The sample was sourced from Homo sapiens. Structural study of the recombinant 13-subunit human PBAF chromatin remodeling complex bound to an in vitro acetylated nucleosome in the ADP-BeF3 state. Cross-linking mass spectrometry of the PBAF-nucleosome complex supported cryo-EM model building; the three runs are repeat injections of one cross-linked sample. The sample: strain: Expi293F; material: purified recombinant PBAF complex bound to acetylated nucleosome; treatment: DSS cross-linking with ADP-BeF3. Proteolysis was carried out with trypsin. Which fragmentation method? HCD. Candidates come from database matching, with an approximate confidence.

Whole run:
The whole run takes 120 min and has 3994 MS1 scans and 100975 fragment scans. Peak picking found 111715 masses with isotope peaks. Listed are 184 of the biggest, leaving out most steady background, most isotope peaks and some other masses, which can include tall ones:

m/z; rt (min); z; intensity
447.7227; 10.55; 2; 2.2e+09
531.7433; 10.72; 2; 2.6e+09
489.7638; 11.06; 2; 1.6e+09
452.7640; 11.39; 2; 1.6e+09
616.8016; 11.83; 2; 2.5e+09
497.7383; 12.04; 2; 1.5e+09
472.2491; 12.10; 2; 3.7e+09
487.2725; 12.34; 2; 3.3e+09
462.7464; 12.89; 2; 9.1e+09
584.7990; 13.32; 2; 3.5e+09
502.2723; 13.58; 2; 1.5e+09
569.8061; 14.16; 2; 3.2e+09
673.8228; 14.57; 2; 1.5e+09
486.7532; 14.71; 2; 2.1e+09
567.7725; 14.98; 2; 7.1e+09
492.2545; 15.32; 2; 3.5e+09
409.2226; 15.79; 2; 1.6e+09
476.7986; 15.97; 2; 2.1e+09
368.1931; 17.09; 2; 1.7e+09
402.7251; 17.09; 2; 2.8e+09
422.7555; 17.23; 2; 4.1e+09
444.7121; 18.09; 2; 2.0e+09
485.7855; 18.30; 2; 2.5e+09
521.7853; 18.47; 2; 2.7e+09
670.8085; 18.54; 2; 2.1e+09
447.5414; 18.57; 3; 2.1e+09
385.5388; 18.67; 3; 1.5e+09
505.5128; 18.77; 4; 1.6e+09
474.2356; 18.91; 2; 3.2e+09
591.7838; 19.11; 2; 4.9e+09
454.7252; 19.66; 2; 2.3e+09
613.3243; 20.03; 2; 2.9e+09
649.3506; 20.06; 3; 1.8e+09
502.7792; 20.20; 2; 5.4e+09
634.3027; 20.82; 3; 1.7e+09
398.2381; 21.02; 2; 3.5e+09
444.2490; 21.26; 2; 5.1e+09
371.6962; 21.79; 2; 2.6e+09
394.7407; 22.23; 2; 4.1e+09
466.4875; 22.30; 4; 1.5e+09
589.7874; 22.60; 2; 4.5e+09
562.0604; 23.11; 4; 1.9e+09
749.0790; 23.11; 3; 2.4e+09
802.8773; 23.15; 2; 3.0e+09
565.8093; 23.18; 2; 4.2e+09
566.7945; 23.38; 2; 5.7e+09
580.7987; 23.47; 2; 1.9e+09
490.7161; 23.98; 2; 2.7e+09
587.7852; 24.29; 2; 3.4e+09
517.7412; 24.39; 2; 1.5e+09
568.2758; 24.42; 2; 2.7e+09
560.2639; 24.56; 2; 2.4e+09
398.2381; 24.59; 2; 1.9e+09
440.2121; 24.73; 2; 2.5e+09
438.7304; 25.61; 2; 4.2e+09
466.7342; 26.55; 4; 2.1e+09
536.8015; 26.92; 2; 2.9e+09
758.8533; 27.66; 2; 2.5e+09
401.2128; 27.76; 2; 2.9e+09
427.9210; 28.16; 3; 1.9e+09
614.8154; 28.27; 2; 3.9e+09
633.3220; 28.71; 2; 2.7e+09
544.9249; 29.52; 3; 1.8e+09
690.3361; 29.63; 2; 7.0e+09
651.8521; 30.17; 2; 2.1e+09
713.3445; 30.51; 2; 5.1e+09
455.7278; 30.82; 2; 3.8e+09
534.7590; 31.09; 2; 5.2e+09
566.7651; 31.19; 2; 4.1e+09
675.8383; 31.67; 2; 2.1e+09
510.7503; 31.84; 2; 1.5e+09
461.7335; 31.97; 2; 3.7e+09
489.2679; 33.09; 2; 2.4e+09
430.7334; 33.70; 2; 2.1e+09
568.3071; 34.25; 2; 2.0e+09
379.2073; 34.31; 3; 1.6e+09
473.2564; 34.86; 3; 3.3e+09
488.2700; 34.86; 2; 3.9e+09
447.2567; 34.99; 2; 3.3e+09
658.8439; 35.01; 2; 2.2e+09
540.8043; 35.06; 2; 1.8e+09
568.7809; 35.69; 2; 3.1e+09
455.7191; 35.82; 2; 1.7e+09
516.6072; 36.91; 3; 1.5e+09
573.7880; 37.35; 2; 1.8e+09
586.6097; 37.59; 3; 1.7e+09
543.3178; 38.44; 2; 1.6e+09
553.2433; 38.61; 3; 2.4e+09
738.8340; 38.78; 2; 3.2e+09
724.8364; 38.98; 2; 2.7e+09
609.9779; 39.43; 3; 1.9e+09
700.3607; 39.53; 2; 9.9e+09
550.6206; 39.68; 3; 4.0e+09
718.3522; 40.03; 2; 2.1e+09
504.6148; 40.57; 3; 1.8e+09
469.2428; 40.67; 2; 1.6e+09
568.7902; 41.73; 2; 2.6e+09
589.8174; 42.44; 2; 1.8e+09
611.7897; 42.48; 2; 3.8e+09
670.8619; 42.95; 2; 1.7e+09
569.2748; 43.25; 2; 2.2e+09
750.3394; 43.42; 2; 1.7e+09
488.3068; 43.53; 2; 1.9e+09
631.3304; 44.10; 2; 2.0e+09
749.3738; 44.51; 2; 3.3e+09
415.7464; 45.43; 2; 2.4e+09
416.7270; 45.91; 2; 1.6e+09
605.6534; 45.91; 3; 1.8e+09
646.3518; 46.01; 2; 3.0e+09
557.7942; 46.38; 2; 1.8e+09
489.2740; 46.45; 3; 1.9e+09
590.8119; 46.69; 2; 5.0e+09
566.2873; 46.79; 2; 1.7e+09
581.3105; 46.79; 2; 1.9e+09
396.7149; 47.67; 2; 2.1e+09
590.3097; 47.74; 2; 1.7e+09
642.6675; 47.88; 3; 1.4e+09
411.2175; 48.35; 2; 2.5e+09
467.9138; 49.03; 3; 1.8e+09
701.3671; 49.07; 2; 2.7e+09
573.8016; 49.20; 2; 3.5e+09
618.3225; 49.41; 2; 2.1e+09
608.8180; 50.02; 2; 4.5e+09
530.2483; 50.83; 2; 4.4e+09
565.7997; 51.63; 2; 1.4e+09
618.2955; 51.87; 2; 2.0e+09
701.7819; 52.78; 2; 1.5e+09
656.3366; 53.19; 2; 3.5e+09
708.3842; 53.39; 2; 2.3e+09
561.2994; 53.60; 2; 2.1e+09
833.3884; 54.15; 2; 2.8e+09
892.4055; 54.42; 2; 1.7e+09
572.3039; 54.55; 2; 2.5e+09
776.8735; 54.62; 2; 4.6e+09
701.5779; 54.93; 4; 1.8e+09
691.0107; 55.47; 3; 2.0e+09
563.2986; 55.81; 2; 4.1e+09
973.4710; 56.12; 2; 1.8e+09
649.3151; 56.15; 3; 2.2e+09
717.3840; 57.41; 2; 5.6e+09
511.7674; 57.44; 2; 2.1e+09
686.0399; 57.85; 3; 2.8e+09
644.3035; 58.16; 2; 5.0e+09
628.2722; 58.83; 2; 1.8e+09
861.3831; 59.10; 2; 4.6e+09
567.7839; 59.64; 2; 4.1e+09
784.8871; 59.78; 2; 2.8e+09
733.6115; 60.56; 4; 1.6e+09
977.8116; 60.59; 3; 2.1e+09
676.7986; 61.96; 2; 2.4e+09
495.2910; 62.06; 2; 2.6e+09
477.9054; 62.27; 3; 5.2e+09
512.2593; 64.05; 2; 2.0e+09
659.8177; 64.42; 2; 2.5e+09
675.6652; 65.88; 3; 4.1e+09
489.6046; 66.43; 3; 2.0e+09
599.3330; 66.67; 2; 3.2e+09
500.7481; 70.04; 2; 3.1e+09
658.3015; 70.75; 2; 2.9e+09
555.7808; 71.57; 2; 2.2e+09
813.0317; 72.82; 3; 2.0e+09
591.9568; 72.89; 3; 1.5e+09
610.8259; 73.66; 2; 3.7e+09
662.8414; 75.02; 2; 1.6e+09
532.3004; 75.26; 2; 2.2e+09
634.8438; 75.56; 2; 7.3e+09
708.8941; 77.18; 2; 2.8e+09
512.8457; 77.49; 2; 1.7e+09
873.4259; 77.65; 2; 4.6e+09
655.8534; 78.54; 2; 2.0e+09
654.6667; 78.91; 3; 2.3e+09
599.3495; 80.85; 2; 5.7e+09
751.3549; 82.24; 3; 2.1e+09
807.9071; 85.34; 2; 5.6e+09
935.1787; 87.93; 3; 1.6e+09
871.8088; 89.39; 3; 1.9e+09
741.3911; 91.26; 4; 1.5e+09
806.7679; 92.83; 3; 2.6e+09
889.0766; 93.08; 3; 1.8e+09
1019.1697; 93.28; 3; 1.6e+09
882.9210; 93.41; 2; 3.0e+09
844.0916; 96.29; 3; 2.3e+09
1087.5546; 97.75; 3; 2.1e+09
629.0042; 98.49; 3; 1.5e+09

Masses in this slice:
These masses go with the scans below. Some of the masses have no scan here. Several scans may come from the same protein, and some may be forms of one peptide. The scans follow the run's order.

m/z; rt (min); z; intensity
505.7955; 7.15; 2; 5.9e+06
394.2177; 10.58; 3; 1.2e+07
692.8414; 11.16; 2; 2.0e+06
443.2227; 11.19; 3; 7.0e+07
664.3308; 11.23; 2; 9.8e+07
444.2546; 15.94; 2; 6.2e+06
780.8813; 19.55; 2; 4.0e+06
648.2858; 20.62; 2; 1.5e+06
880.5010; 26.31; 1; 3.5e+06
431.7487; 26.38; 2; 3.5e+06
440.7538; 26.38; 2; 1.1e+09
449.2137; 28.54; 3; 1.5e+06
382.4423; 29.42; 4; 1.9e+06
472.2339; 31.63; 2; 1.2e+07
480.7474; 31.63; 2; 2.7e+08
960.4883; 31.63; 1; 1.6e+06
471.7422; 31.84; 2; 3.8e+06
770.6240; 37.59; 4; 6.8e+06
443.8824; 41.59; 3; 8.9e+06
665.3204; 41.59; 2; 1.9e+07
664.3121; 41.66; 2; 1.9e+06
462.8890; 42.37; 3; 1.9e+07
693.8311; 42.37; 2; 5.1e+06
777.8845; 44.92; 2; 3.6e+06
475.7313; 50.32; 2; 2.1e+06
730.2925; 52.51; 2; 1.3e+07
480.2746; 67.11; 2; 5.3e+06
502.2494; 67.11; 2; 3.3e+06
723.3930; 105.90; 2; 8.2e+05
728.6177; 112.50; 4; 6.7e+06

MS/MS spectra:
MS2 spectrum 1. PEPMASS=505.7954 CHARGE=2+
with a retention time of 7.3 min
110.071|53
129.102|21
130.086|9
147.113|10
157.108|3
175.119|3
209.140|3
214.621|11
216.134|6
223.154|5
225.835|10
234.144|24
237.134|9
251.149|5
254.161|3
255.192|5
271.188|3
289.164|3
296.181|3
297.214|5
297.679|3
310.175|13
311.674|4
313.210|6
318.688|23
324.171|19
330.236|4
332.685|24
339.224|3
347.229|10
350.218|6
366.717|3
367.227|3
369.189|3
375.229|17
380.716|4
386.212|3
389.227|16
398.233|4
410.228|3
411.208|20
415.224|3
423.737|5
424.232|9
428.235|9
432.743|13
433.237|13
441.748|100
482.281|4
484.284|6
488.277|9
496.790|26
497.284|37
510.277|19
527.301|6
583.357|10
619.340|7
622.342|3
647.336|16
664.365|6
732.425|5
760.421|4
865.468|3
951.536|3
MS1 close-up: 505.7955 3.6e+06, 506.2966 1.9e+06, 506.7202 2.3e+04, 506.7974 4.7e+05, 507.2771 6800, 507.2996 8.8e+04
Identified fragments: 147.113 is y1 +K; 234.144 is y2 +S; 347.229 is y3 +L; 484.284 is y4 +H; 583.357 is y5 +V; 313.210 is b2 +RR; 428.235 is b3 +D; 527.301 is b4 +V; 664.365 is b5 +H; 332.685 is b5++; 389.227 is b6++ +L; 432.743 is b7++ +S; 129.102 is y1-H2O; 130.086 is y1-NH3; 216.134 is y2-H2O; 296.181 is b2-NH3; 410.228 is b3-H2O; 411.208 is b3-NH3; 510.277 is b4-NH3; 647.336 is b5-NH3; 324.171 is b5-NH3++; 760.421 is b6-NH3; 380.716 is b6-NH3++; 423.737 is b7-H2O++; 424.232 is b7-NH3++; 496.790 is p-H2O++; 497.284 is p-NH3++; 209.140 is internal VH-CO; 223.154 is internal HL-CO; 237.134 is internal VH; 251.149 is internal HL; 350.218 is internal VHL; 110.071 is imm H
Sequence: RRDVHLSK
How sure: 99%

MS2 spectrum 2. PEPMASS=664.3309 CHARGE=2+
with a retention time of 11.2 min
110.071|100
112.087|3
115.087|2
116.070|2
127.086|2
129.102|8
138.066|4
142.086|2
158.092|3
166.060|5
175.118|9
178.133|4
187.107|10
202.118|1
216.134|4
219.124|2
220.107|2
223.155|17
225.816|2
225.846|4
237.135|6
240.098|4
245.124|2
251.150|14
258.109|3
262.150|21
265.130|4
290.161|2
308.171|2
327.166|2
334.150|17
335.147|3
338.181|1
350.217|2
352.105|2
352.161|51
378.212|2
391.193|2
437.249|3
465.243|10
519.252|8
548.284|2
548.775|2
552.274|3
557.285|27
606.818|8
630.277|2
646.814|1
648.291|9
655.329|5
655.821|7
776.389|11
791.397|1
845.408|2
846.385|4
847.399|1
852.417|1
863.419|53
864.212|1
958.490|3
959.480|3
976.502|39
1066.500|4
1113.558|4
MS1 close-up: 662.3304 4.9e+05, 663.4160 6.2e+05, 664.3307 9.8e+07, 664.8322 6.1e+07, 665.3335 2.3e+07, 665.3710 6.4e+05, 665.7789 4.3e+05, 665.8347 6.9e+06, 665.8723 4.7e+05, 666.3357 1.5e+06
Identified fragments: 175.118 is y1 +R; 262.150 is y2 +S; 391.193 is y3 +E; 519.252 is y4 +Q; 648.291 is y5 +E; 776.389 is y6 +K; 863.419 is y7 +S; 976.502 is y8 +L; 1113.558 is y9 +H; 557.285 is y9++; 606.818 is y10++ +V; 352.161 is b3 +DVH; 465.243 is b4 +L; 552.274 is b5 +S; 158.092 is y1-NH3; 245.124 is y2-NH3; 630.277 is y5-H2O; 845.408 is y7-H2O; 846.385 is y7-NH3; 958.490 is y8-H2O; 959.480 is y8-NH3; 548.284 is y9-H2O++; 548.775 is y9-NH3++; 334.150 is b3-H2O; 791.397 is b7-H2O; 187.107 is a2; 437.249 is a4; 655.329 is p-H2O++; 655.821 is p-NH3++; 216.134 is internal SK; 223.155 is internal HL-CO; 237.135 is internal VH; 240.098 is internal EQ-H2O; 251.150 is internal HL; 258.109 is internal EQ; 338.181 is internal HLS; 350.217 is internal VHL; 110.071 is imm H; 112.087 is imm R-NH3
Sequence: DVHLSKEQESR
How sure: 99%

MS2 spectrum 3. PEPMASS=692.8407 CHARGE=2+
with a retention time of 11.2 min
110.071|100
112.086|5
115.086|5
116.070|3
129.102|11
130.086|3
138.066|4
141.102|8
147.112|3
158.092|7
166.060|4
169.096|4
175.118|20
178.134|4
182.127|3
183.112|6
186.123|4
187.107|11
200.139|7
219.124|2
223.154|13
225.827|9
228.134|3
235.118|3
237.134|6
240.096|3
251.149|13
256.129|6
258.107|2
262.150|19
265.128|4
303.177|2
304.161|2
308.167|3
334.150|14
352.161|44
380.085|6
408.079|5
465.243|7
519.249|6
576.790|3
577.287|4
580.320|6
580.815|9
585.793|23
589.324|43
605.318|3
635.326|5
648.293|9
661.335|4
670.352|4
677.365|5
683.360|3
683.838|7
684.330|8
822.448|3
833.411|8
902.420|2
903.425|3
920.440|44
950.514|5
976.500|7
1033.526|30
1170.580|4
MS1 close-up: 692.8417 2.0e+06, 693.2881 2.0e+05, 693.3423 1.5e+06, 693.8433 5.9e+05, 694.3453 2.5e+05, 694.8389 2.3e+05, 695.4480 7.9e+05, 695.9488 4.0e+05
Compared with scan 2, this peptide measures about 57.02 Da heavier. The peaks in common include scan 2's b3, b4, y1, y2, y4 and y5. Shifted by that mass, divided by the ion's charge: that scan's y6 to 833.411, y7 to 920.440, y8 to 1033.526, y9 to 1170.580, y9++ to 585.793.
Identified fragments: 175.118 is y1 +R; 262.150 is y2 +S; 519.249 is y4 +QE; 648.293 is y5 +E; 833.411 is y6 +K(cam); 920.440 is y7 +S; 1033.526 is y8 +L; 1170.580 is y9 +H; 585.793 is y9++; 635.326 is y10++ +V; 352.161 is b3 +DVH; 465.243 is b4 +L; 158.092 is y1-NH3; 902.420 is y7-H2O; 903.425 is y7-NH3; 576.790 is y9-H2O++; 577.287 is y9-NH3++; 334.150 is b3-H2O; 187.107 is a2; 683.838 is p-H2O++; 684.330 is p-NH3++; 223.154 is internal HL-CO; 237.134 is internal VH; 240.096 is internal EQ-H2O; 251.149 is internal HL; 258.107 is internal EQ; 110.071 is imm H; 112.086 is imm R-NH3
Sequence: DVHLSK(cam)EQESR
How sure: 75%

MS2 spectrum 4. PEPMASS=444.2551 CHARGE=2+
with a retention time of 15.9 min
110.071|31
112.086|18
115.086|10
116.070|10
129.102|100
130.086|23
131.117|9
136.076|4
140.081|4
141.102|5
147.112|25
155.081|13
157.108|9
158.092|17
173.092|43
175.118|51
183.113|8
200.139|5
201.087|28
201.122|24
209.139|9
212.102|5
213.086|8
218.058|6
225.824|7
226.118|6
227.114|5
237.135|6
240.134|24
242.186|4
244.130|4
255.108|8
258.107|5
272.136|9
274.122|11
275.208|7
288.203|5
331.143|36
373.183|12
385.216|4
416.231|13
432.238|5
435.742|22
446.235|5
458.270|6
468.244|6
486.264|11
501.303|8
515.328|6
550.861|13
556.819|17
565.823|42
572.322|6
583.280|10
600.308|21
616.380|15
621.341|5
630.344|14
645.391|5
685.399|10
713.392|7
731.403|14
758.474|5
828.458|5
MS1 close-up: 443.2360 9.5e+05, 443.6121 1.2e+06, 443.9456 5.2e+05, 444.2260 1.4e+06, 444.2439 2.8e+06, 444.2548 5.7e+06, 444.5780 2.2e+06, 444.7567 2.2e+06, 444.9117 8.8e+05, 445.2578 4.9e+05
Identified fragments: 175.118 is y1 +R; 288.203 is y2 +I; 515.328 is y4 +LN; 616.380 is y5 +T; 731.403 is y6 +D; 272.136 is b2 +RD; 373.183 is b3 +T; 486.264 is b4 +L; 600.308 is b5 +N; 713.392 is b6 +I; 157.108 is y1-H2O; 158.092 is y1-NH3; 385.216 is y3-NH3; 255.108 is b2-NH3; 583.280 is b5-NH3; 458.270 is a4; 685.399 is a6; 435.742 is p-NH3++; 112.086 is imm R-NH3
Sequence: RDTLNIR
How sure: 99%

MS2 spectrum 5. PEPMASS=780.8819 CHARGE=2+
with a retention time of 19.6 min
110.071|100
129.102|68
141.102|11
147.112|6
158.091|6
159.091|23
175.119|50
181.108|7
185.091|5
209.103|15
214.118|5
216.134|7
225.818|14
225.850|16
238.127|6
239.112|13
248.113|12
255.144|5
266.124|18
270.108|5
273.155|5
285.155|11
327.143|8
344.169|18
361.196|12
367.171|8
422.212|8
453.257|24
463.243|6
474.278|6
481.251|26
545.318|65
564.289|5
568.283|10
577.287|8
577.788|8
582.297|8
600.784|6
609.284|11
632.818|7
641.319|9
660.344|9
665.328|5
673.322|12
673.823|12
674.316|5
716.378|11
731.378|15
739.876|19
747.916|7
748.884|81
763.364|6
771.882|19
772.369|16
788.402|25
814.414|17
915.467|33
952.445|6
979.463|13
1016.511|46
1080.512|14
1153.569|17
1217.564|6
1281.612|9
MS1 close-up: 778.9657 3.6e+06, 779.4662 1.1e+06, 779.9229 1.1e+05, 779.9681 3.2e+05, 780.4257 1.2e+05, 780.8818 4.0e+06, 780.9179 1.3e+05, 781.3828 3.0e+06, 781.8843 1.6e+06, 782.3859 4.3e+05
Identified fragments: 175.119 is y1 +R; 361.196 is y2 +W; 474.278 is y3 +L; 545.318 is y4 +A; 660.344 is y5 +D; 731.378 is y6 +A; 979.463 is y8 +TM(ox); 1080.512 is y9 +T; 1217.564 is y10 +H; 609.284 is y10++; 673.322 is y12++ +GA; 216.134 is b2 +SK; 273.155 is b3 +G; 481.251 is b5 +AH; 582.297 is b6 +T; 600.784 is b12++; 158.091 is y1-NH3; 344.169 is y2-NH3; 814.414 is y7-CH4SO; 915.467 is y8-CH4SO; 1016.511 is y9-CH4SO; 1153.569 is y10-CH4SO; 577.287 is y10-CH4SO++; 641.319 is y12-CH4SO++; 255.144 is b3-H2O; 463.243 is b5-H2O; 564.289 is b6-H2O; 665.328 is b7-H2O; 952.445 is b10-CH4SO; 453.257 is a5; 748.884 is p-CH4SO++; 771.882 is p-H2O++; 772.369 is p-NH3++; 181.108 is internal AH-CO; 209.103 is internal AH; 239.112 is internal HT; 266.124 is internal GAH; 367.171 is internal GAHT; 110.071 is imm H; 159.091 is imm W; 577.788 is y10-CH4SO++ M+1; 673.823 is y12++ M+1
Sequence: SKGAHTTM(ox)ADALWR
How sure: 99%

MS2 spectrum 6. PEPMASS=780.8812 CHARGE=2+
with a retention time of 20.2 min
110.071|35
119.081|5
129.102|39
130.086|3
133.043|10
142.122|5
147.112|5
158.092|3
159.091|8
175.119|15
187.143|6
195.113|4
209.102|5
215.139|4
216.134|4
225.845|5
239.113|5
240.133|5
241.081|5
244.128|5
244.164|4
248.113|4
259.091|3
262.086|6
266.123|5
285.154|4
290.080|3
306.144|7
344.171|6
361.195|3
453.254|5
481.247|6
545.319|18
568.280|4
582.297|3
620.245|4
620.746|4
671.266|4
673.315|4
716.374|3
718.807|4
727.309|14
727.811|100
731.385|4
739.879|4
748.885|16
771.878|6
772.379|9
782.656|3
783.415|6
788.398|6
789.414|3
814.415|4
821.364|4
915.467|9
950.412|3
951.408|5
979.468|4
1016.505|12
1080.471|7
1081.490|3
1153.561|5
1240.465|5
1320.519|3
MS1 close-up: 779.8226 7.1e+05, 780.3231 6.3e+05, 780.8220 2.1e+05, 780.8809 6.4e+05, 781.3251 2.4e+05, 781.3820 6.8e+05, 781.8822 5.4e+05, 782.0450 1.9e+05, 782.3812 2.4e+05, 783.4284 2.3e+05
The same precursor as scan 5. The peaks in common include that scan's b5, b6, y1, y2, y4, y6, y8 and y12++.
Identified fragments: 175.119 is y1 +R; 361.195 is y2 +W; 545.319 is y4 +AL; 731.385 is y6 +AD; 979.468 is y8 +TM(ox); 673.315 is y12++; 216.134 is b2 +SK; 481.247 is b5 +GAH; 582.297 is b6 +T; 158.092 is y1-NH3; 344.171 is y2-NH3; 814.415 is y7-CH4SO; 915.467 is y8-CH4SO; 453.254 is a5; 748.885 is p-CH4SO++; 771.878 is p-H2O++; 772.379 is p-NH3++; 266.123 is internal GAH; 110.071 is imm H; 159.091 is imm W
Sequence: SKGAHTTM(ox)ADALWR
How sure: 98%

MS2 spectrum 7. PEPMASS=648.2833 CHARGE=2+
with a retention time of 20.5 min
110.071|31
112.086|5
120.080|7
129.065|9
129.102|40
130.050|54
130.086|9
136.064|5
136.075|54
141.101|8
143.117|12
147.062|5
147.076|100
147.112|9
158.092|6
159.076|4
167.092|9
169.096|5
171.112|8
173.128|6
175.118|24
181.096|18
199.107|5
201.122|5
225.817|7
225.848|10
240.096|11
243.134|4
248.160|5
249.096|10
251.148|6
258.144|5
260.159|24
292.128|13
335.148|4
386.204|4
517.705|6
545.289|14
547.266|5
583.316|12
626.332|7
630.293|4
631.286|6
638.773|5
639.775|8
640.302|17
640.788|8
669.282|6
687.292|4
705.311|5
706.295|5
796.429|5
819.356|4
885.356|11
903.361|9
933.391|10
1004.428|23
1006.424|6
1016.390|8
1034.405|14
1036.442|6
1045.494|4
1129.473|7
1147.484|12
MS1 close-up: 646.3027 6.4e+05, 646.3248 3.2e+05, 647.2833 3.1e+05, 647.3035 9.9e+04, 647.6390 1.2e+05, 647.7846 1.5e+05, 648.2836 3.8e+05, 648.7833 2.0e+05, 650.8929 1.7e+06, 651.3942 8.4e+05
Identified fragments: 175.118 is y1 +R; 335.148 is y2 +C(cam); 545.289 is y4 +PI; 705.311 is y5 +C(cam); 819.356 is y6 +N; 933.391 is y7 +N; 1004.428 is y8 +A; 292.128 is b2 +YQ; 158.092 is y1-NH3; 639.775 is p-NH3++; 112.086 is imm R-NH3; 136.075 is imm Y
Sequence: YQANNC(cam)PIC(cam)R
How sure: 99%

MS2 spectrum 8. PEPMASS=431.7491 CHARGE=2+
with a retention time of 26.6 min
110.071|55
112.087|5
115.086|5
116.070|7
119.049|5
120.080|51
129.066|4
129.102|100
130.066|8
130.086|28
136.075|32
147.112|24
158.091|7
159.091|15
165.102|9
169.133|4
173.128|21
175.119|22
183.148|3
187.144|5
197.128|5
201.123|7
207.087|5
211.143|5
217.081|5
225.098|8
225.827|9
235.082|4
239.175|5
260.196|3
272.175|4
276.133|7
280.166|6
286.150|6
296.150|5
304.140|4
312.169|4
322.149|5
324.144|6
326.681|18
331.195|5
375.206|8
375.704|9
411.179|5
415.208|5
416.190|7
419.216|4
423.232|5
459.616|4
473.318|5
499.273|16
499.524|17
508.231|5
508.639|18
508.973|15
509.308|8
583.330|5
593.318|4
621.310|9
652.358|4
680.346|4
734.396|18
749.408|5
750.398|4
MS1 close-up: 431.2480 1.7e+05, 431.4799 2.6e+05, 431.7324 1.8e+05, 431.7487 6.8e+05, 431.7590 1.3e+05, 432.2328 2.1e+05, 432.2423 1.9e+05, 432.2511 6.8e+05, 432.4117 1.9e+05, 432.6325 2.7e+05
Identified fragments: 147.112 is y1 +K; 260.196 is y2 +L; 583.330 is y4 +HW; 652.358 is y5 +S(-h2o); 326.681 is y5++; 749.408 is y6 +P; 375.206 is y6++; 211.143 is b2 +LP; 280.166 is b3 +S(-h2o); 129.102 is y1-H2O; 130.086 is y1-NH3; 183.148 is a2; 423.232 is p-NH3++; 304.140 is internal PS(-h2o)H; 110.071 is imm H; 159.091 is imm W
Sequence: LPS(-h2o)HWLK
How sure: 90%

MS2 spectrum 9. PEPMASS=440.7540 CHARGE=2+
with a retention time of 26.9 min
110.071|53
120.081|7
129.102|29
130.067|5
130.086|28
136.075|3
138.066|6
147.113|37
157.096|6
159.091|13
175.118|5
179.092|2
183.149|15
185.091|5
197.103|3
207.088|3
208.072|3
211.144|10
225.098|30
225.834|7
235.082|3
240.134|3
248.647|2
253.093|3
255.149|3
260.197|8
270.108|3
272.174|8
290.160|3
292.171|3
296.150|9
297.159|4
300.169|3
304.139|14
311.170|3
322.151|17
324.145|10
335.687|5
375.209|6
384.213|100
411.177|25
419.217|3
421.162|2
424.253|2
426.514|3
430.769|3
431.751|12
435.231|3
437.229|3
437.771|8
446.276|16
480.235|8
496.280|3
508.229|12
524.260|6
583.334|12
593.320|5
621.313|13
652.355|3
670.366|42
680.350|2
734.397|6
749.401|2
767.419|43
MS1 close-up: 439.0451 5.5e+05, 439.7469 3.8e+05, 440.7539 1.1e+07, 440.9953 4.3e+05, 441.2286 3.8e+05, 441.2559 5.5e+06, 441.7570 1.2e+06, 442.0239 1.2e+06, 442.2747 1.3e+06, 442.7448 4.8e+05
Compared with scan 8, this peptide measures about 18.01 Da heavier. Shared peaks include scan 8's b2, y1, y2 and y4. Shifted by that mass, divided by the ion's charge: scan 8's y5 to 670.366, y5++ to 335.687, y6 to 767.419, y6++ to 384.213.
Identified fragments: 147.113 is y1 +K; 260.197 is y2 +L; 446.276 is y3 +W; 583.334 is y4 +H; 292.171 is y4++; 670.366 is y5 +S; 335.687 is y5++; 767.419 is y6 +P; 384.213 is y6++; 211.144 is b2 +LP; 435.231 is b4 +SH; 621.313 is b5 +W; 734.397 is b6 +L; 129.102 is y1-H2O; 130.086 is y1-NH3; 652.355 is y5-H2O; 749.401 is y6-H2O; 375.209 is y6-H2O++; 183.149 is a2; 593.320 is a5; 431.751 is p-H2O++; 157.096 is internal PS-CO; 185.091 is internal PS; 197.103 is internal SH-CO; 207.088 is internal SH-H2O; 225.098 is internal SH; 272.174 is internal WL-CO; 296.150 is internal HW-CO; 300.169 is internal WL; 304.139 is internal PSH-H2O; 322.151 is internal PSH; 324.145 is internal HW; 411.177 is internal SHW; 437.229 is internal HWL; 508.229 is internal PSHW; 524.260 is internal SHWL; 110.071 is imm H; 159.091 is imm W
Sequence: LPSHWLK
How sure: 99%

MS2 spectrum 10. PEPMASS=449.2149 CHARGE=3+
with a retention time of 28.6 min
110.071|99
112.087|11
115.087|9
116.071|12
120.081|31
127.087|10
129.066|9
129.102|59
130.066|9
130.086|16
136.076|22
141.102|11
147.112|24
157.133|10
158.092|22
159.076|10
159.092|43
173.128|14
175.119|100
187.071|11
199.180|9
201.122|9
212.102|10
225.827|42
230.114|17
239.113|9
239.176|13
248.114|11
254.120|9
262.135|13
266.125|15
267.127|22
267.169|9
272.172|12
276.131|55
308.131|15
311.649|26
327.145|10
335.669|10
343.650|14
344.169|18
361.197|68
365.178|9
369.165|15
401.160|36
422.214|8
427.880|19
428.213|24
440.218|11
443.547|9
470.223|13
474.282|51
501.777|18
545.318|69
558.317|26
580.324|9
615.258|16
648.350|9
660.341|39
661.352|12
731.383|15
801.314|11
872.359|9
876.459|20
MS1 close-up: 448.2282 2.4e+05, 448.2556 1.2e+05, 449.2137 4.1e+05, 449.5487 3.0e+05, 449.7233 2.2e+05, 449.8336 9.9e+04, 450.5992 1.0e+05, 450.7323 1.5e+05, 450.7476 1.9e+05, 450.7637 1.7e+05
Compared with scan 6, this peptide measures about 215.12 Da lighter. The peaks in common include that scan's y1, y2, y4 and y6. Shifted by that mass: scan 6's b5 to 266.125 (b3 here).
Identified fragments: 175.119 is y1 +R; 361.197 is y2 +W; 474.282 is y3 +L; 545.318 is y4 +A; 660.341 is y5 +D; 731.383 is y6 +A; 129.066 is b2 +GA; 266.125 is b3 +H; 615.258 is b6 +TTM(ox); 308.131 is b6++; 343.650 is b7++ +A; 801.314 is b8 +D; 401.160 is b8++; 872.359 is b9 +A; 158.092 is y1-NH3; 344.169 is y2-NH3; 248.114 is b3-H2O; 427.880 is p-CH4SO+++; 443.547 is p-NH3+++; 159.076 is internal AD-CO; 187.071 is internal AD; 239.113 is internal HT; 110.071 is imm H; 112.087 is imm R-NH3; 159.092 is imm W; 428.213 is p-CH4SO+++ M+1
Sequence: GAHTTM(ox)ADALWR
How sure: 99%

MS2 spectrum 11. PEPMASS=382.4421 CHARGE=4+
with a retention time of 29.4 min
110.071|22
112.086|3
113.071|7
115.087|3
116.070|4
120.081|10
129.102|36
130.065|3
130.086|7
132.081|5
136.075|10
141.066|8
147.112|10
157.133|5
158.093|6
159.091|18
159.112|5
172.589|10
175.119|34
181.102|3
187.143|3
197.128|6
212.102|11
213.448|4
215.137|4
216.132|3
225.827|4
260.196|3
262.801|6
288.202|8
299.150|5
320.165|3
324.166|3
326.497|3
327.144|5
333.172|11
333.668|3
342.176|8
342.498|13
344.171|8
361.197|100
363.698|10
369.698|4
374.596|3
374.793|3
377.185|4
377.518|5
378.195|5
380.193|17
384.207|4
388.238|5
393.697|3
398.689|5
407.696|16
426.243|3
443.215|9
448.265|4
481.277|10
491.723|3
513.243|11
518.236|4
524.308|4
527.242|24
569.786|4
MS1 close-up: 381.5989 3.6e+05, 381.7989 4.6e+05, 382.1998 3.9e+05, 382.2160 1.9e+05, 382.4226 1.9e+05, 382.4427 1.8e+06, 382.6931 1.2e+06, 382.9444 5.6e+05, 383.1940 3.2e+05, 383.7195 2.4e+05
Compared with scan 6, the neutral mass is about 34.01 Da lighter. Shared peaks include that scan's b2, y1 and y2.
Identified fragments: 175.119 is y1 +R; 361.197 is y2 +W; 181.102 is y2++; 216.132 is b2 +SK; 342.176 is b7++; 407.696 is b8++ +M; 443.215 is b9++ +A; 491.723 is b10++ +D(-h2o); 527.242 is b11++ +A; 158.093 is y1-NH3; 344.171 is y2-NH3; 172.589 is y2-NH3++; 333.172 is b7-H2O++; 398.689 is b8-H2O++; 518.236 is b11-H2O++; 110.071 is imm H; 112.086 is imm R-NH3; 159.091 is imm W
Sequence: SKGAHTTMAD(-h2o)ALWR
How sure: 70%
Other contenders: SKGAHT(-h2o)TMADALWR - 5%; SKGAHTT(-h2o)MADALWR - 5%

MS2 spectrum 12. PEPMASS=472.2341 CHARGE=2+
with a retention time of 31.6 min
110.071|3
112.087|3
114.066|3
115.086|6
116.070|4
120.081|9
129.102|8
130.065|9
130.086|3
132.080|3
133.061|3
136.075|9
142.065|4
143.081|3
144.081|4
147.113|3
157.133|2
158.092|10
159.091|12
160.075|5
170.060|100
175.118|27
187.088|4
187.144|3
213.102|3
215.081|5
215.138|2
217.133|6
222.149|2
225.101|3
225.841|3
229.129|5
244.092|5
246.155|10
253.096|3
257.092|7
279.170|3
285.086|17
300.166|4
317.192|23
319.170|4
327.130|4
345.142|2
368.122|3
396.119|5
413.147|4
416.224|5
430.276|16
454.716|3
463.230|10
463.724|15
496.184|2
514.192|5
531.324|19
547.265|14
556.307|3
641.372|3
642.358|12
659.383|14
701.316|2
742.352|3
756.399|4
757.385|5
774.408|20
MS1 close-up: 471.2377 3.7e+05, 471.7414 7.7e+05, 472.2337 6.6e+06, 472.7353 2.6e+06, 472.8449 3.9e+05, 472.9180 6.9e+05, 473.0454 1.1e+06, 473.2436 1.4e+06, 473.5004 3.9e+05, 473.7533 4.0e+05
Identified fragments: none
Sequence: no reliable match

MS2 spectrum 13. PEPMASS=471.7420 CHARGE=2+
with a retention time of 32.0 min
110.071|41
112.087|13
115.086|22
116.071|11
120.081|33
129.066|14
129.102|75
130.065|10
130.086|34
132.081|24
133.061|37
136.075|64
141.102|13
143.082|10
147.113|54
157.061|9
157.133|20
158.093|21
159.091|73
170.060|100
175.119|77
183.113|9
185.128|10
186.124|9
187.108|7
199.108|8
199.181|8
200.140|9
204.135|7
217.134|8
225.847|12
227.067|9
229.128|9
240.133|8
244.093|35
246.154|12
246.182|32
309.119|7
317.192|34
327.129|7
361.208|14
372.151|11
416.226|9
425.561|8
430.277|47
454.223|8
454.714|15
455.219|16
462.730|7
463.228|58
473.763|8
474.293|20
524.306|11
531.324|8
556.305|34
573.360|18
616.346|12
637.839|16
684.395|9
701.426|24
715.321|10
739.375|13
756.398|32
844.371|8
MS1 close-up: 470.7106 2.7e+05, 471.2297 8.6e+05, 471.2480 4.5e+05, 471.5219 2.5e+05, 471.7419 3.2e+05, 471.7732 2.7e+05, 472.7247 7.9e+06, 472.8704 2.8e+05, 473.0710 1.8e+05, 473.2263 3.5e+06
Identified fragments: 175.119 is y1 +R; 246.154 is y2 +A; 317.192 is y3 +A; 430.277 is y4 +L; 531.324 is y5 +T; 756.398 is y7 +D(-h2o)Q; 158.093 is y1-NH3; 229.128 is y2-NH3; 739.375 is y7-NH3; 463.228 is p-NH3++; 309.119 is internal D(-h2o)QT-H2O; 327.129 is internal D(-h2o)QT; 112.087 is imm R-NH3; 159.091 is imm W
Sequence: WD(-h2o)QTLAAR
How sure: 85%

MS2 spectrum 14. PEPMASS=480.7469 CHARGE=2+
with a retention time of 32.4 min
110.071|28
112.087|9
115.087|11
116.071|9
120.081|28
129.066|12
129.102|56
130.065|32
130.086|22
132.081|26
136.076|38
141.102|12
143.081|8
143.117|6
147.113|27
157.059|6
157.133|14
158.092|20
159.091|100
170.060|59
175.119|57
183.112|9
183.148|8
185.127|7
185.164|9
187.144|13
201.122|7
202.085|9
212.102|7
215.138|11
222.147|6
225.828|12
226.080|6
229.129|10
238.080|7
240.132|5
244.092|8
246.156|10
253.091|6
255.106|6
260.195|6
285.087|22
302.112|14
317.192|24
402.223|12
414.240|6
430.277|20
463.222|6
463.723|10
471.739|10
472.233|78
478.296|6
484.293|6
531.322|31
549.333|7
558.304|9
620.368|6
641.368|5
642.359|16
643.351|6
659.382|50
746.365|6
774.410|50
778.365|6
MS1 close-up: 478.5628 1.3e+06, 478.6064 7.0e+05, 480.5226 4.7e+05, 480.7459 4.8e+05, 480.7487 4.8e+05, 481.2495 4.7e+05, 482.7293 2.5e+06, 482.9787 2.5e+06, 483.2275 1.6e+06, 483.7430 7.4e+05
Relative to scan 13, the neutral mass is about 18.01 Da heavier. Recurring here: that scan's y1, y2, y3, y4 and y5. Moved by the same mass: scan 13's y7 to 774.410.
Identified fragments: 175.119 is y1 +R; 246.156 is y2 +A; 317.192 is y3 +A; 430.277 is y4 +L; 531.322 is y5 +T; 659.382 is y6 +Q; 774.410 is y7 +D; 302.112 is b2 +WD; 158.092 is y1-NH3; 229.129 is y2-NH3; 641.368 is y6-H2O; 642.359 is y6-NH3; 471.739 is p-H2O++; 472.233 is p-NH3++; 115.087 is internal AA-CO; 143.081 is internal AA; 157.133 is internal LA-CO; 185.127 is internal LA; 187.144 is internal TL-CO; 215.138 is internal TL; 244.092 is internal DQ; 112.087 is imm R-NH3; 159.091 is imm W
Sequence: WDQTLAAR
How sure: 99%

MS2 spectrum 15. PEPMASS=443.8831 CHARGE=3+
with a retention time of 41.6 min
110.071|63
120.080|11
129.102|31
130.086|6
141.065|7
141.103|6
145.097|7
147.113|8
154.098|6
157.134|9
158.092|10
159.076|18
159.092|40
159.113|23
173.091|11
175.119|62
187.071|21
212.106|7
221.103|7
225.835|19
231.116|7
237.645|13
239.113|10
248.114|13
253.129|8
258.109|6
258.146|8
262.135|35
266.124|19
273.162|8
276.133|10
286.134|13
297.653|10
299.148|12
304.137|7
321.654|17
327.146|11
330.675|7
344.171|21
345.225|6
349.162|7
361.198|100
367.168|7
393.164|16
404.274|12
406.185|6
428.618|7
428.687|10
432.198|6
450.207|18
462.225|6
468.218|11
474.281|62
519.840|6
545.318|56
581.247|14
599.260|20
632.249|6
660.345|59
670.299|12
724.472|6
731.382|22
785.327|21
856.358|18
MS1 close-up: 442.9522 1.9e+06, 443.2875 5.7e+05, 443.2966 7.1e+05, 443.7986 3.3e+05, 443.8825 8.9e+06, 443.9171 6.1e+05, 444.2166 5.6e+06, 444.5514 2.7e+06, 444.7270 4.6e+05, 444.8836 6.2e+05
Compared with scan 10, this peptide measures about 16.00 Da lighter. Shared peaks include scan 10's b3, y1, y2, y3, y4, y5 and y6. Moved by the same mass, divided by the ion's charge: scan 10's b6 to 599.260, b8 to 785.327, b8++ to 393.164, b9 to 856.358.
Identified fragments: 175.119 is y1 +R; 361.198 is y2 +W; 474.281 is y3 +L; 237.645 is y3++; 545.318 is y4 +A; 273.162 is y4++; 660.345 is y5 +D; 330.675 is y5++; 731.382 is y6 +A; 266.124 is b3 +GAH; 367.168 is b4 +T; 468.218 is b5 +T; 599.260 is b6 +M; 670.299 is b7 +A; 785.327 is b8 +D; 393.164 is b8++; 856.358 is b9 +A; 428.687 is b9++; 158.092 is y1-NH3; 344.171 is y2-NH3; 248.114 is b3-H2O; 349.162 is b4-H2O; 450.207 is b5-H2O; 581.247 is b6-H2O; 159.076 is internal AD-CO; 187.071 is internal AD; 221.103 is internal HT-H2O; 239.113 is internal HT; 258.109 is internal ADA; 110.071 is imm H; 159.092 is imm W
Sequence: GAHTTMADALWR
How sure: 99%

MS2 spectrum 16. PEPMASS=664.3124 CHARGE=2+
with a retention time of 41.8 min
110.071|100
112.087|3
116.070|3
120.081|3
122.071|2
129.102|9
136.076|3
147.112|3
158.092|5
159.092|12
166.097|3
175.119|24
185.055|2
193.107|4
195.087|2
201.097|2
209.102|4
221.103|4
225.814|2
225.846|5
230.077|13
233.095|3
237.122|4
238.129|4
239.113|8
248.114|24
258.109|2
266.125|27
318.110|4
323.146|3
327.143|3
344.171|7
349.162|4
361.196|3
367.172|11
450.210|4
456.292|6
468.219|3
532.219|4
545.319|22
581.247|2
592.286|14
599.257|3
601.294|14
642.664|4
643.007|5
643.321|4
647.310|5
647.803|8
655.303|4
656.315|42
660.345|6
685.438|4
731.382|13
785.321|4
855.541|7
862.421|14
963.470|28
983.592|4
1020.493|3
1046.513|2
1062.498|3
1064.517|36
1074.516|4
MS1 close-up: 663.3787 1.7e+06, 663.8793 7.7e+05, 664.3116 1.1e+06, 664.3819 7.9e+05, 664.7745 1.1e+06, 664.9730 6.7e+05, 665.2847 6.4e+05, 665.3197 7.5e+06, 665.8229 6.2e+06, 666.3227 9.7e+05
Against scan 10, this peptide measures about 18.01 Da lighter. The peaks in common include that scan's b3, y1, y2, y4, y5 and y6.
Identified fragments: 175.119 is y1 +R; 361.196 is y2 +W; 545.319 is y4 +AL; 660.345 is y5 +D; 731.382 is y6 +A; 1062.498 is y9 +TT(-h2o)M(ox); 266.125 is b3 +GAH; 367.172 is b4 +T; 450.210 is b5 +T(-h2o); 158.092 is y1-NH3; 344.171 is y2-NH3; 643.321 is y5-NH3; 248.114 is b3-H2O; 349.162 is b4-H2O; 238.129 is a3; 655.303 is p-H2O++; 209.102 is internal AH; 221.103 is internal HT-H2O; 239.113 is internal HT; 258.109 is internal ADA; 110.071 is imm H; 112.087 is imm R-NH3; 159.092 is imm W
Sequence: GAHTT(-h2o)M(ox)ADALWR
How sure: 85%

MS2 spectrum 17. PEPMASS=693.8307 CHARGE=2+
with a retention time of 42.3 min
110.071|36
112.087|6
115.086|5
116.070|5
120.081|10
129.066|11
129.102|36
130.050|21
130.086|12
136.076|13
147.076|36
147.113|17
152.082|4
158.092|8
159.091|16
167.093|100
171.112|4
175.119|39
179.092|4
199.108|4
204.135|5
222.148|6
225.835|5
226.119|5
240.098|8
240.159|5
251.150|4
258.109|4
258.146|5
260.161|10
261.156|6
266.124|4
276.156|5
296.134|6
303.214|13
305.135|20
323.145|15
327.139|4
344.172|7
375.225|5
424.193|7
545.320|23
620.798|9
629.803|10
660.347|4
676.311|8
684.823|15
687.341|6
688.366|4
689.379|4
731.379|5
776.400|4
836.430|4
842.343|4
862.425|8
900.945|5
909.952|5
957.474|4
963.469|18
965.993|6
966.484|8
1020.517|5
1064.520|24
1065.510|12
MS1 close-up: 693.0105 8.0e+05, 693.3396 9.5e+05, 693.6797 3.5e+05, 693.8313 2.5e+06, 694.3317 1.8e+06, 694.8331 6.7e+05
Relative to scan 15, this peptide measures about 57.02 Da heavier. The peaks in common include scan 15's y1, y4, y5 and y6. Moved by the same mass: that scan's b3 to 323.145, b4 to 424.193, b8 to 842.343.
Identified fragments: 175.119 is y1 +R; 545.320 is y4 +ALW; 660.347 is y5 +D; 731.379 is y6 +A; 862.425 is y7 +M; 963.469 is y8 +T; 1064.520 is y9 +T; 629.803 is y10++ +H(cam); 129.066 is b2 +GA; 323.145 is b3 +H(cam); 424.193 is b4 +T; 842.343 is b8; 158.092 is y1-NH3; 344.172 is y2-NH3; 620.798 is y10-H2O++; 305.135 is b3-H2O; 684.823 is p-H2O++; 258.109 is internal ADA; 110.071 is imm H; 112.087 is imm R-NH3; 159.091 is imm W
Sequence: GAH(cam)TTMADALWR
How sure: 90%

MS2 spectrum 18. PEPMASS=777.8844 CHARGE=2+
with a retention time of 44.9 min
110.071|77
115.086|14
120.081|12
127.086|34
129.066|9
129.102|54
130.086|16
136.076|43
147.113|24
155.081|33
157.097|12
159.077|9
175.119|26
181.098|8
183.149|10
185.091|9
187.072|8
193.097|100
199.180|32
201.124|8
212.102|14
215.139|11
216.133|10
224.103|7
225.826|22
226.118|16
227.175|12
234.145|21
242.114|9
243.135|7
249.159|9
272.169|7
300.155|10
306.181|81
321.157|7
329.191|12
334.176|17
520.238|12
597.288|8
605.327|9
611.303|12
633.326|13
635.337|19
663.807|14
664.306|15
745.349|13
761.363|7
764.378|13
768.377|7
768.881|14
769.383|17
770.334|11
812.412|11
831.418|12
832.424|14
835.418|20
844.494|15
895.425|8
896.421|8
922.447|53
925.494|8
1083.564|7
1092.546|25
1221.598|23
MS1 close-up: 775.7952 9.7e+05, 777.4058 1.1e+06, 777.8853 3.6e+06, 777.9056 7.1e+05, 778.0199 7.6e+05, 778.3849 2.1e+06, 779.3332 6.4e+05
Identified fragments: 147.113 is y1 +K; 234.145 is y2 +S; 635.337 is y6; 764.378 is y7 +E; 835.418 is y8 +A; 922.447 is y9 +S; 1092.546 is y11 +GL; 1221.598 is y12 +E; 611.303 is y12++; 334.176 is b2 +(cam)-YI; 520.238 is b4 +EG; 633.326 is b5 +L; 129.102 is y1-H2O; 130.086 is y1-NH3; 216.133 is y2-H2O; 193.097 is a1; 306.181 is a2; 605.327 is a5; 768.881 is p-H2O++; 159.077 is internal SA; 187.072 is internal EG; 201.124 is internal LS; 215.139 is internal IE-CO; 243.135 is internal IE; 300.155 is internal IEG; 136.076 is imm Y; 769.383 is p-H2O++ M+1
Sequence: (cam)-YIEGLSAESNSISK
How sure: 70%

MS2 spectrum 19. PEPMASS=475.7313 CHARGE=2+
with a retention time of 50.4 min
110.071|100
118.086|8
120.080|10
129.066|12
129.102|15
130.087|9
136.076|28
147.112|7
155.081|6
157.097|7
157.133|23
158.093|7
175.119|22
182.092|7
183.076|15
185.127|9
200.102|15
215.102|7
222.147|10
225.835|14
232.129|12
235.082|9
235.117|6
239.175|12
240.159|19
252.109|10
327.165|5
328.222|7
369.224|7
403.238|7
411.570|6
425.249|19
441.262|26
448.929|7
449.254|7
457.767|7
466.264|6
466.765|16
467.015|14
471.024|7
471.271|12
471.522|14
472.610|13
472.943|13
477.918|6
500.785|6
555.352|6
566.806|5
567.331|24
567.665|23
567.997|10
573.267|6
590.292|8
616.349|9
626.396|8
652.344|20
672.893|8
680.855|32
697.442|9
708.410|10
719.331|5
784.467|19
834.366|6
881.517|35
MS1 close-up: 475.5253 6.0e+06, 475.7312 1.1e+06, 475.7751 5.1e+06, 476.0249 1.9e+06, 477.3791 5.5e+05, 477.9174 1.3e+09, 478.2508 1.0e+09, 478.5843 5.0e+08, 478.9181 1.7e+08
Identified fragments: 118.086 is y1 +V; 232.129 is y2 +N; 200.102 is b2 +QA; 590.292 is b5 +YNL; 719.331 is b6 +E; 215.102 is y2-NH3; 182.092 is b2-H2O; 183.076 is b2-NH3; 573.267 is b5-NH3; 136.076 is imm Y
Sequence: QAYNLENV
How sure: 90%

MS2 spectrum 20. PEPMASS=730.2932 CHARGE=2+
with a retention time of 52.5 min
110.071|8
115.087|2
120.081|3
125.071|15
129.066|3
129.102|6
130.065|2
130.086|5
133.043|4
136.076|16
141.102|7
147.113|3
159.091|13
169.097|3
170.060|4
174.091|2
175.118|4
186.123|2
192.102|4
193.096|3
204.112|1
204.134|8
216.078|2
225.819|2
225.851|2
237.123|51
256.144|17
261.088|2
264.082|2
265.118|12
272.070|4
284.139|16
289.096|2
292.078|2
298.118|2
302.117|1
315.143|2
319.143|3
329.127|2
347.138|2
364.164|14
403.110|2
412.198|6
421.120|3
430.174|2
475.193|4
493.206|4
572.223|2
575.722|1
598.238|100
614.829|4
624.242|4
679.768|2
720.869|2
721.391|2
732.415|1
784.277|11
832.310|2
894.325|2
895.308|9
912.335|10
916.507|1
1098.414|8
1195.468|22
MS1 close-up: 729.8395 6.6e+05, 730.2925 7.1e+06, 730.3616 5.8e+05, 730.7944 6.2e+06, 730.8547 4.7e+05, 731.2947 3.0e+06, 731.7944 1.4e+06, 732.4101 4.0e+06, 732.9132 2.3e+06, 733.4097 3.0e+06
Identified fragments: none
Sequence: unknown

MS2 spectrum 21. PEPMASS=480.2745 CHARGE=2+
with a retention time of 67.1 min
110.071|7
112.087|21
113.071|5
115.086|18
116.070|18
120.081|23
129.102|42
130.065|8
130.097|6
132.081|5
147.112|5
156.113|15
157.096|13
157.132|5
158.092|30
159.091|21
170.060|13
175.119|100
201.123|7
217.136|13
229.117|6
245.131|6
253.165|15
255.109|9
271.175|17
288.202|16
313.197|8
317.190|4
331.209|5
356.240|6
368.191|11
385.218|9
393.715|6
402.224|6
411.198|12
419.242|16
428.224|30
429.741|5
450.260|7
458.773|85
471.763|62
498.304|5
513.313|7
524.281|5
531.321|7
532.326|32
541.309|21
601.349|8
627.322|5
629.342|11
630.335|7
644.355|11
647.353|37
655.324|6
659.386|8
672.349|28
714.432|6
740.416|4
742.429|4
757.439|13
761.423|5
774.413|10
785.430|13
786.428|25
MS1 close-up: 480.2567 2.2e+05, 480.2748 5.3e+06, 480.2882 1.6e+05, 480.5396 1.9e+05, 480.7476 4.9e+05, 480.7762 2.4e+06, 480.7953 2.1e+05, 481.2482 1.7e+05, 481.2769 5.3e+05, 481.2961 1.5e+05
Identified fragments: 175.119 is y1 +R; 288.202 is y2 +L; 419.242 is y3 +M; 532.326 is y4 +L; 647.353 is y5 +D; 157.096 is b1 +(carb)-L; 313.197 is b2 +R; 428.224 is b3 +D; 541.309 is b4 +L; 672.349 is b5 +M; 785.430 is b6 +L; 158.092 is y1-NH3; 271.175 is y2-NH3; 629.342 is y5-H2O; 786.428 is y6-NH3; 393.715 is y6-NH3++; 411.198 is b3-NH3; 524.281 is b4-NH3; 655.324 is b5-NH3; 129.102 is a1; 513.313 is a4; 644.355 is a5; 757.439 is a6; 471.763 is p-NH3++; 201.123 is internal DL-CO; 217.136 is internal LM-CO; 229.117 is internal DL; 245.131 is internal LM; 385.218 is internal RDL; 112.087 is imm R-NH3
Sequence: (carb)-LRDLMLR
How sure: 90%

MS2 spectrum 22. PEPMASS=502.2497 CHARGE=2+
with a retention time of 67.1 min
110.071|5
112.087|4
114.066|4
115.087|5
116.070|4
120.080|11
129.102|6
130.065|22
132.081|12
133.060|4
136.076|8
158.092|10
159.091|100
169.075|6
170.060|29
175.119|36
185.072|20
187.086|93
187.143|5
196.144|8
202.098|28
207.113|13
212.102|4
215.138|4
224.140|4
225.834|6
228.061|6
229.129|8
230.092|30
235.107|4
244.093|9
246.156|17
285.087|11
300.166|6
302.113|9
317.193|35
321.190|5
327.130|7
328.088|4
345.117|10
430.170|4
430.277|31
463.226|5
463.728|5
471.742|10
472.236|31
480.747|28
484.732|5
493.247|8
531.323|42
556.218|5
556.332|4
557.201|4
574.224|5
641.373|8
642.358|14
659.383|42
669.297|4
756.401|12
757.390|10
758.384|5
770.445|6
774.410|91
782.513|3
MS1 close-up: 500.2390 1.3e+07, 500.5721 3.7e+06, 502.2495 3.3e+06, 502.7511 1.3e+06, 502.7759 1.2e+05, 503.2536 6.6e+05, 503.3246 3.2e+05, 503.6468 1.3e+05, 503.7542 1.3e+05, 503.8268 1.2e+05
Relative to scan 14, this peptide measures about 43.01 Da heavier. Shared peaks include scan 14's y1, y2, y3, y4, y5, y6 and y7. Moved by the same mass: that scan's b2 to 345.117.
Identified fragments: 175.119 is y1 +R; 246.156 is y2 +A; 317.193 is y3 +A; 430.277 is y4 +L; 531.323 is y5 +T; 659.383 is y6 +Q; 774.410 is y7 +D; 230.092 is b1 +(carb)-W; 345.117 is b2 +D; 574.224 is b4 +QT; 158.092 is y1-NH3; 229.129 is y2-NH3; 300.166 is y3-NH3; 641.373 is y6-H2O; 642.358 is y6-NH3; 321.190 is y6-H2O++; 756.401 is y7-H2O; 556.218 is b4-H2O; 557.201 is b4-NH3; 669.297 is b5-H2O; 202.098 is a1; 493.247 is p-H2O++; 187.143 is internal TL-CO; 215.138 is internal TL; 244.093 is internal DQ; 112.087 is imm R-NH3; 159.091 is imm W
Sequence: (carb)-WDQTLAAR
How sure: 85%

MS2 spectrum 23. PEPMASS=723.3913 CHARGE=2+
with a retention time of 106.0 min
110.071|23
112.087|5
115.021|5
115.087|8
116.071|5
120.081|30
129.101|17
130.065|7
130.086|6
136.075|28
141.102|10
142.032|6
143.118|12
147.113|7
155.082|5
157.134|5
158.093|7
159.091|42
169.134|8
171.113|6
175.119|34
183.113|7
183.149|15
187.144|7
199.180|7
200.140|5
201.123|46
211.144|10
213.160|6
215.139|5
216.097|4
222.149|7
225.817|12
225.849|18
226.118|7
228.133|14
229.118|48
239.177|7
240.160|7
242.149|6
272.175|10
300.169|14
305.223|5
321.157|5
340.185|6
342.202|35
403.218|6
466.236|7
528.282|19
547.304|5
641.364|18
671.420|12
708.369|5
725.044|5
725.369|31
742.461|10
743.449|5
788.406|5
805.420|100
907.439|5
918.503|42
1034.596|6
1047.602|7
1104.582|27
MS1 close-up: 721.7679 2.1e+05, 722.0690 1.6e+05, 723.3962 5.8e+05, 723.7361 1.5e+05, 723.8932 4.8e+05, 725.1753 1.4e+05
Identified fragments: 175.119 is y1 +R; 466.236 is y3 +QY; 708.369 is y5 +IE; 805.420 is y6 +P; 403.218 is y6++; 918.503 is y7 +L; 1104.582 is y8 +W; 229.118 is b2 +DL; 342.202 is b3 +L; 528.282 is b4 +W; 641.364 is b5 +L; 158.093 is y1-NH3; 321.157 is y2-NH3; 201.123 is a2; 183.149 is internal LP-CO; 211.144 is internal LP; 272.175 is internal LW-CO; 300.169 is internal LW; 340.185 is internal PIE; 112.087 is imm R-NH3; 136.075 is imm Y; 159.091 is imm W
Sequence: DLLWLPIEQYR
How sure: 99%

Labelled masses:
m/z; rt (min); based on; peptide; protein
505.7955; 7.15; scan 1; RRDVHLSK; PBRM1
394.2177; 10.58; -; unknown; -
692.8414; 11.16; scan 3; DVHLSK(cam)EQESR (uncertain); PBRM1, if the peptide is right
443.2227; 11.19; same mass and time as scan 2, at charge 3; DVHLSKEQESR; PBRM1
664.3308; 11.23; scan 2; DVHLSKEQESR; PBRM1
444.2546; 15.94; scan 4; RDTLNIR; PBRM1
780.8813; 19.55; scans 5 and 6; SKGAHTTM(ox)ADALWR; PBRM1
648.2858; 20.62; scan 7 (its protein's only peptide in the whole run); YQANNC(cam)PIC(cam)R; MGRN1 (or a close relative) (rests on one peptide)
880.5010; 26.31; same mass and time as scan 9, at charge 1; LPSHWLK; PBRM1
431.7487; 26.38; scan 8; LPS(-h2o)HWLK; PBRM1
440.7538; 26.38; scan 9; LPSHWLK; PBRM1
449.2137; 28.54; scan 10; GAHTTM(ox)ADALWR; PBRM1
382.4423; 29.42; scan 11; SKGAHTTMAD(-h2o)ALWR (site uncertain); PBRM1
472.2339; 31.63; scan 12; unknown; -
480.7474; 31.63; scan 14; WDQTLAAR; PBRM1
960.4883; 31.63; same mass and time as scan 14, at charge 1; WDQTLAAR; PBRM1
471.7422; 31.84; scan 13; WD(-h2o)QTLAAR; PBRM1
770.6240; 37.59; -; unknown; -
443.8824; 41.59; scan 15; GAHTTMADALWR; PBRM1
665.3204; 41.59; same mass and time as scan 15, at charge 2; GAHTTMADALWR; PBRM1
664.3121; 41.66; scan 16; GAHTT(-h2o)M(ox)ADALWR; PBRM1
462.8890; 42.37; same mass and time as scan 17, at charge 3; GAH(cam)TTMADALWR; PBRM1
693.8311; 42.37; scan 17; GAH(cam)TTMADALWR; PBRM1
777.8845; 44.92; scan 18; (cam)-YIEGLSAESNSISK (uncertain); PBRM1, if the peptide is right
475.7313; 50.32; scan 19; QAYNLENV; PBRM1
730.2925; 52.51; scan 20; unknown; -
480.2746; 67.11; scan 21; (carb)-LRDLMLR; PBRM1
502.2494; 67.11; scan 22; (carb)-WDQTLAAR; PBRM1
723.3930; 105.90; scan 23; DLLWLPIEQYR; ATG2A
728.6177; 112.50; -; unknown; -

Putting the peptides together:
- Scans 1, 2, 4, 5, 6, 8, 9, 10, 11, 13, 14, 15, 16, 17, 19, 21 and 22: 9 peptides of Protein polybromo-1 (PBRM1, Q86U86). These scans cover residues 1627-1689 of its 1689 residues. Scans 3 and 18 may belong here too.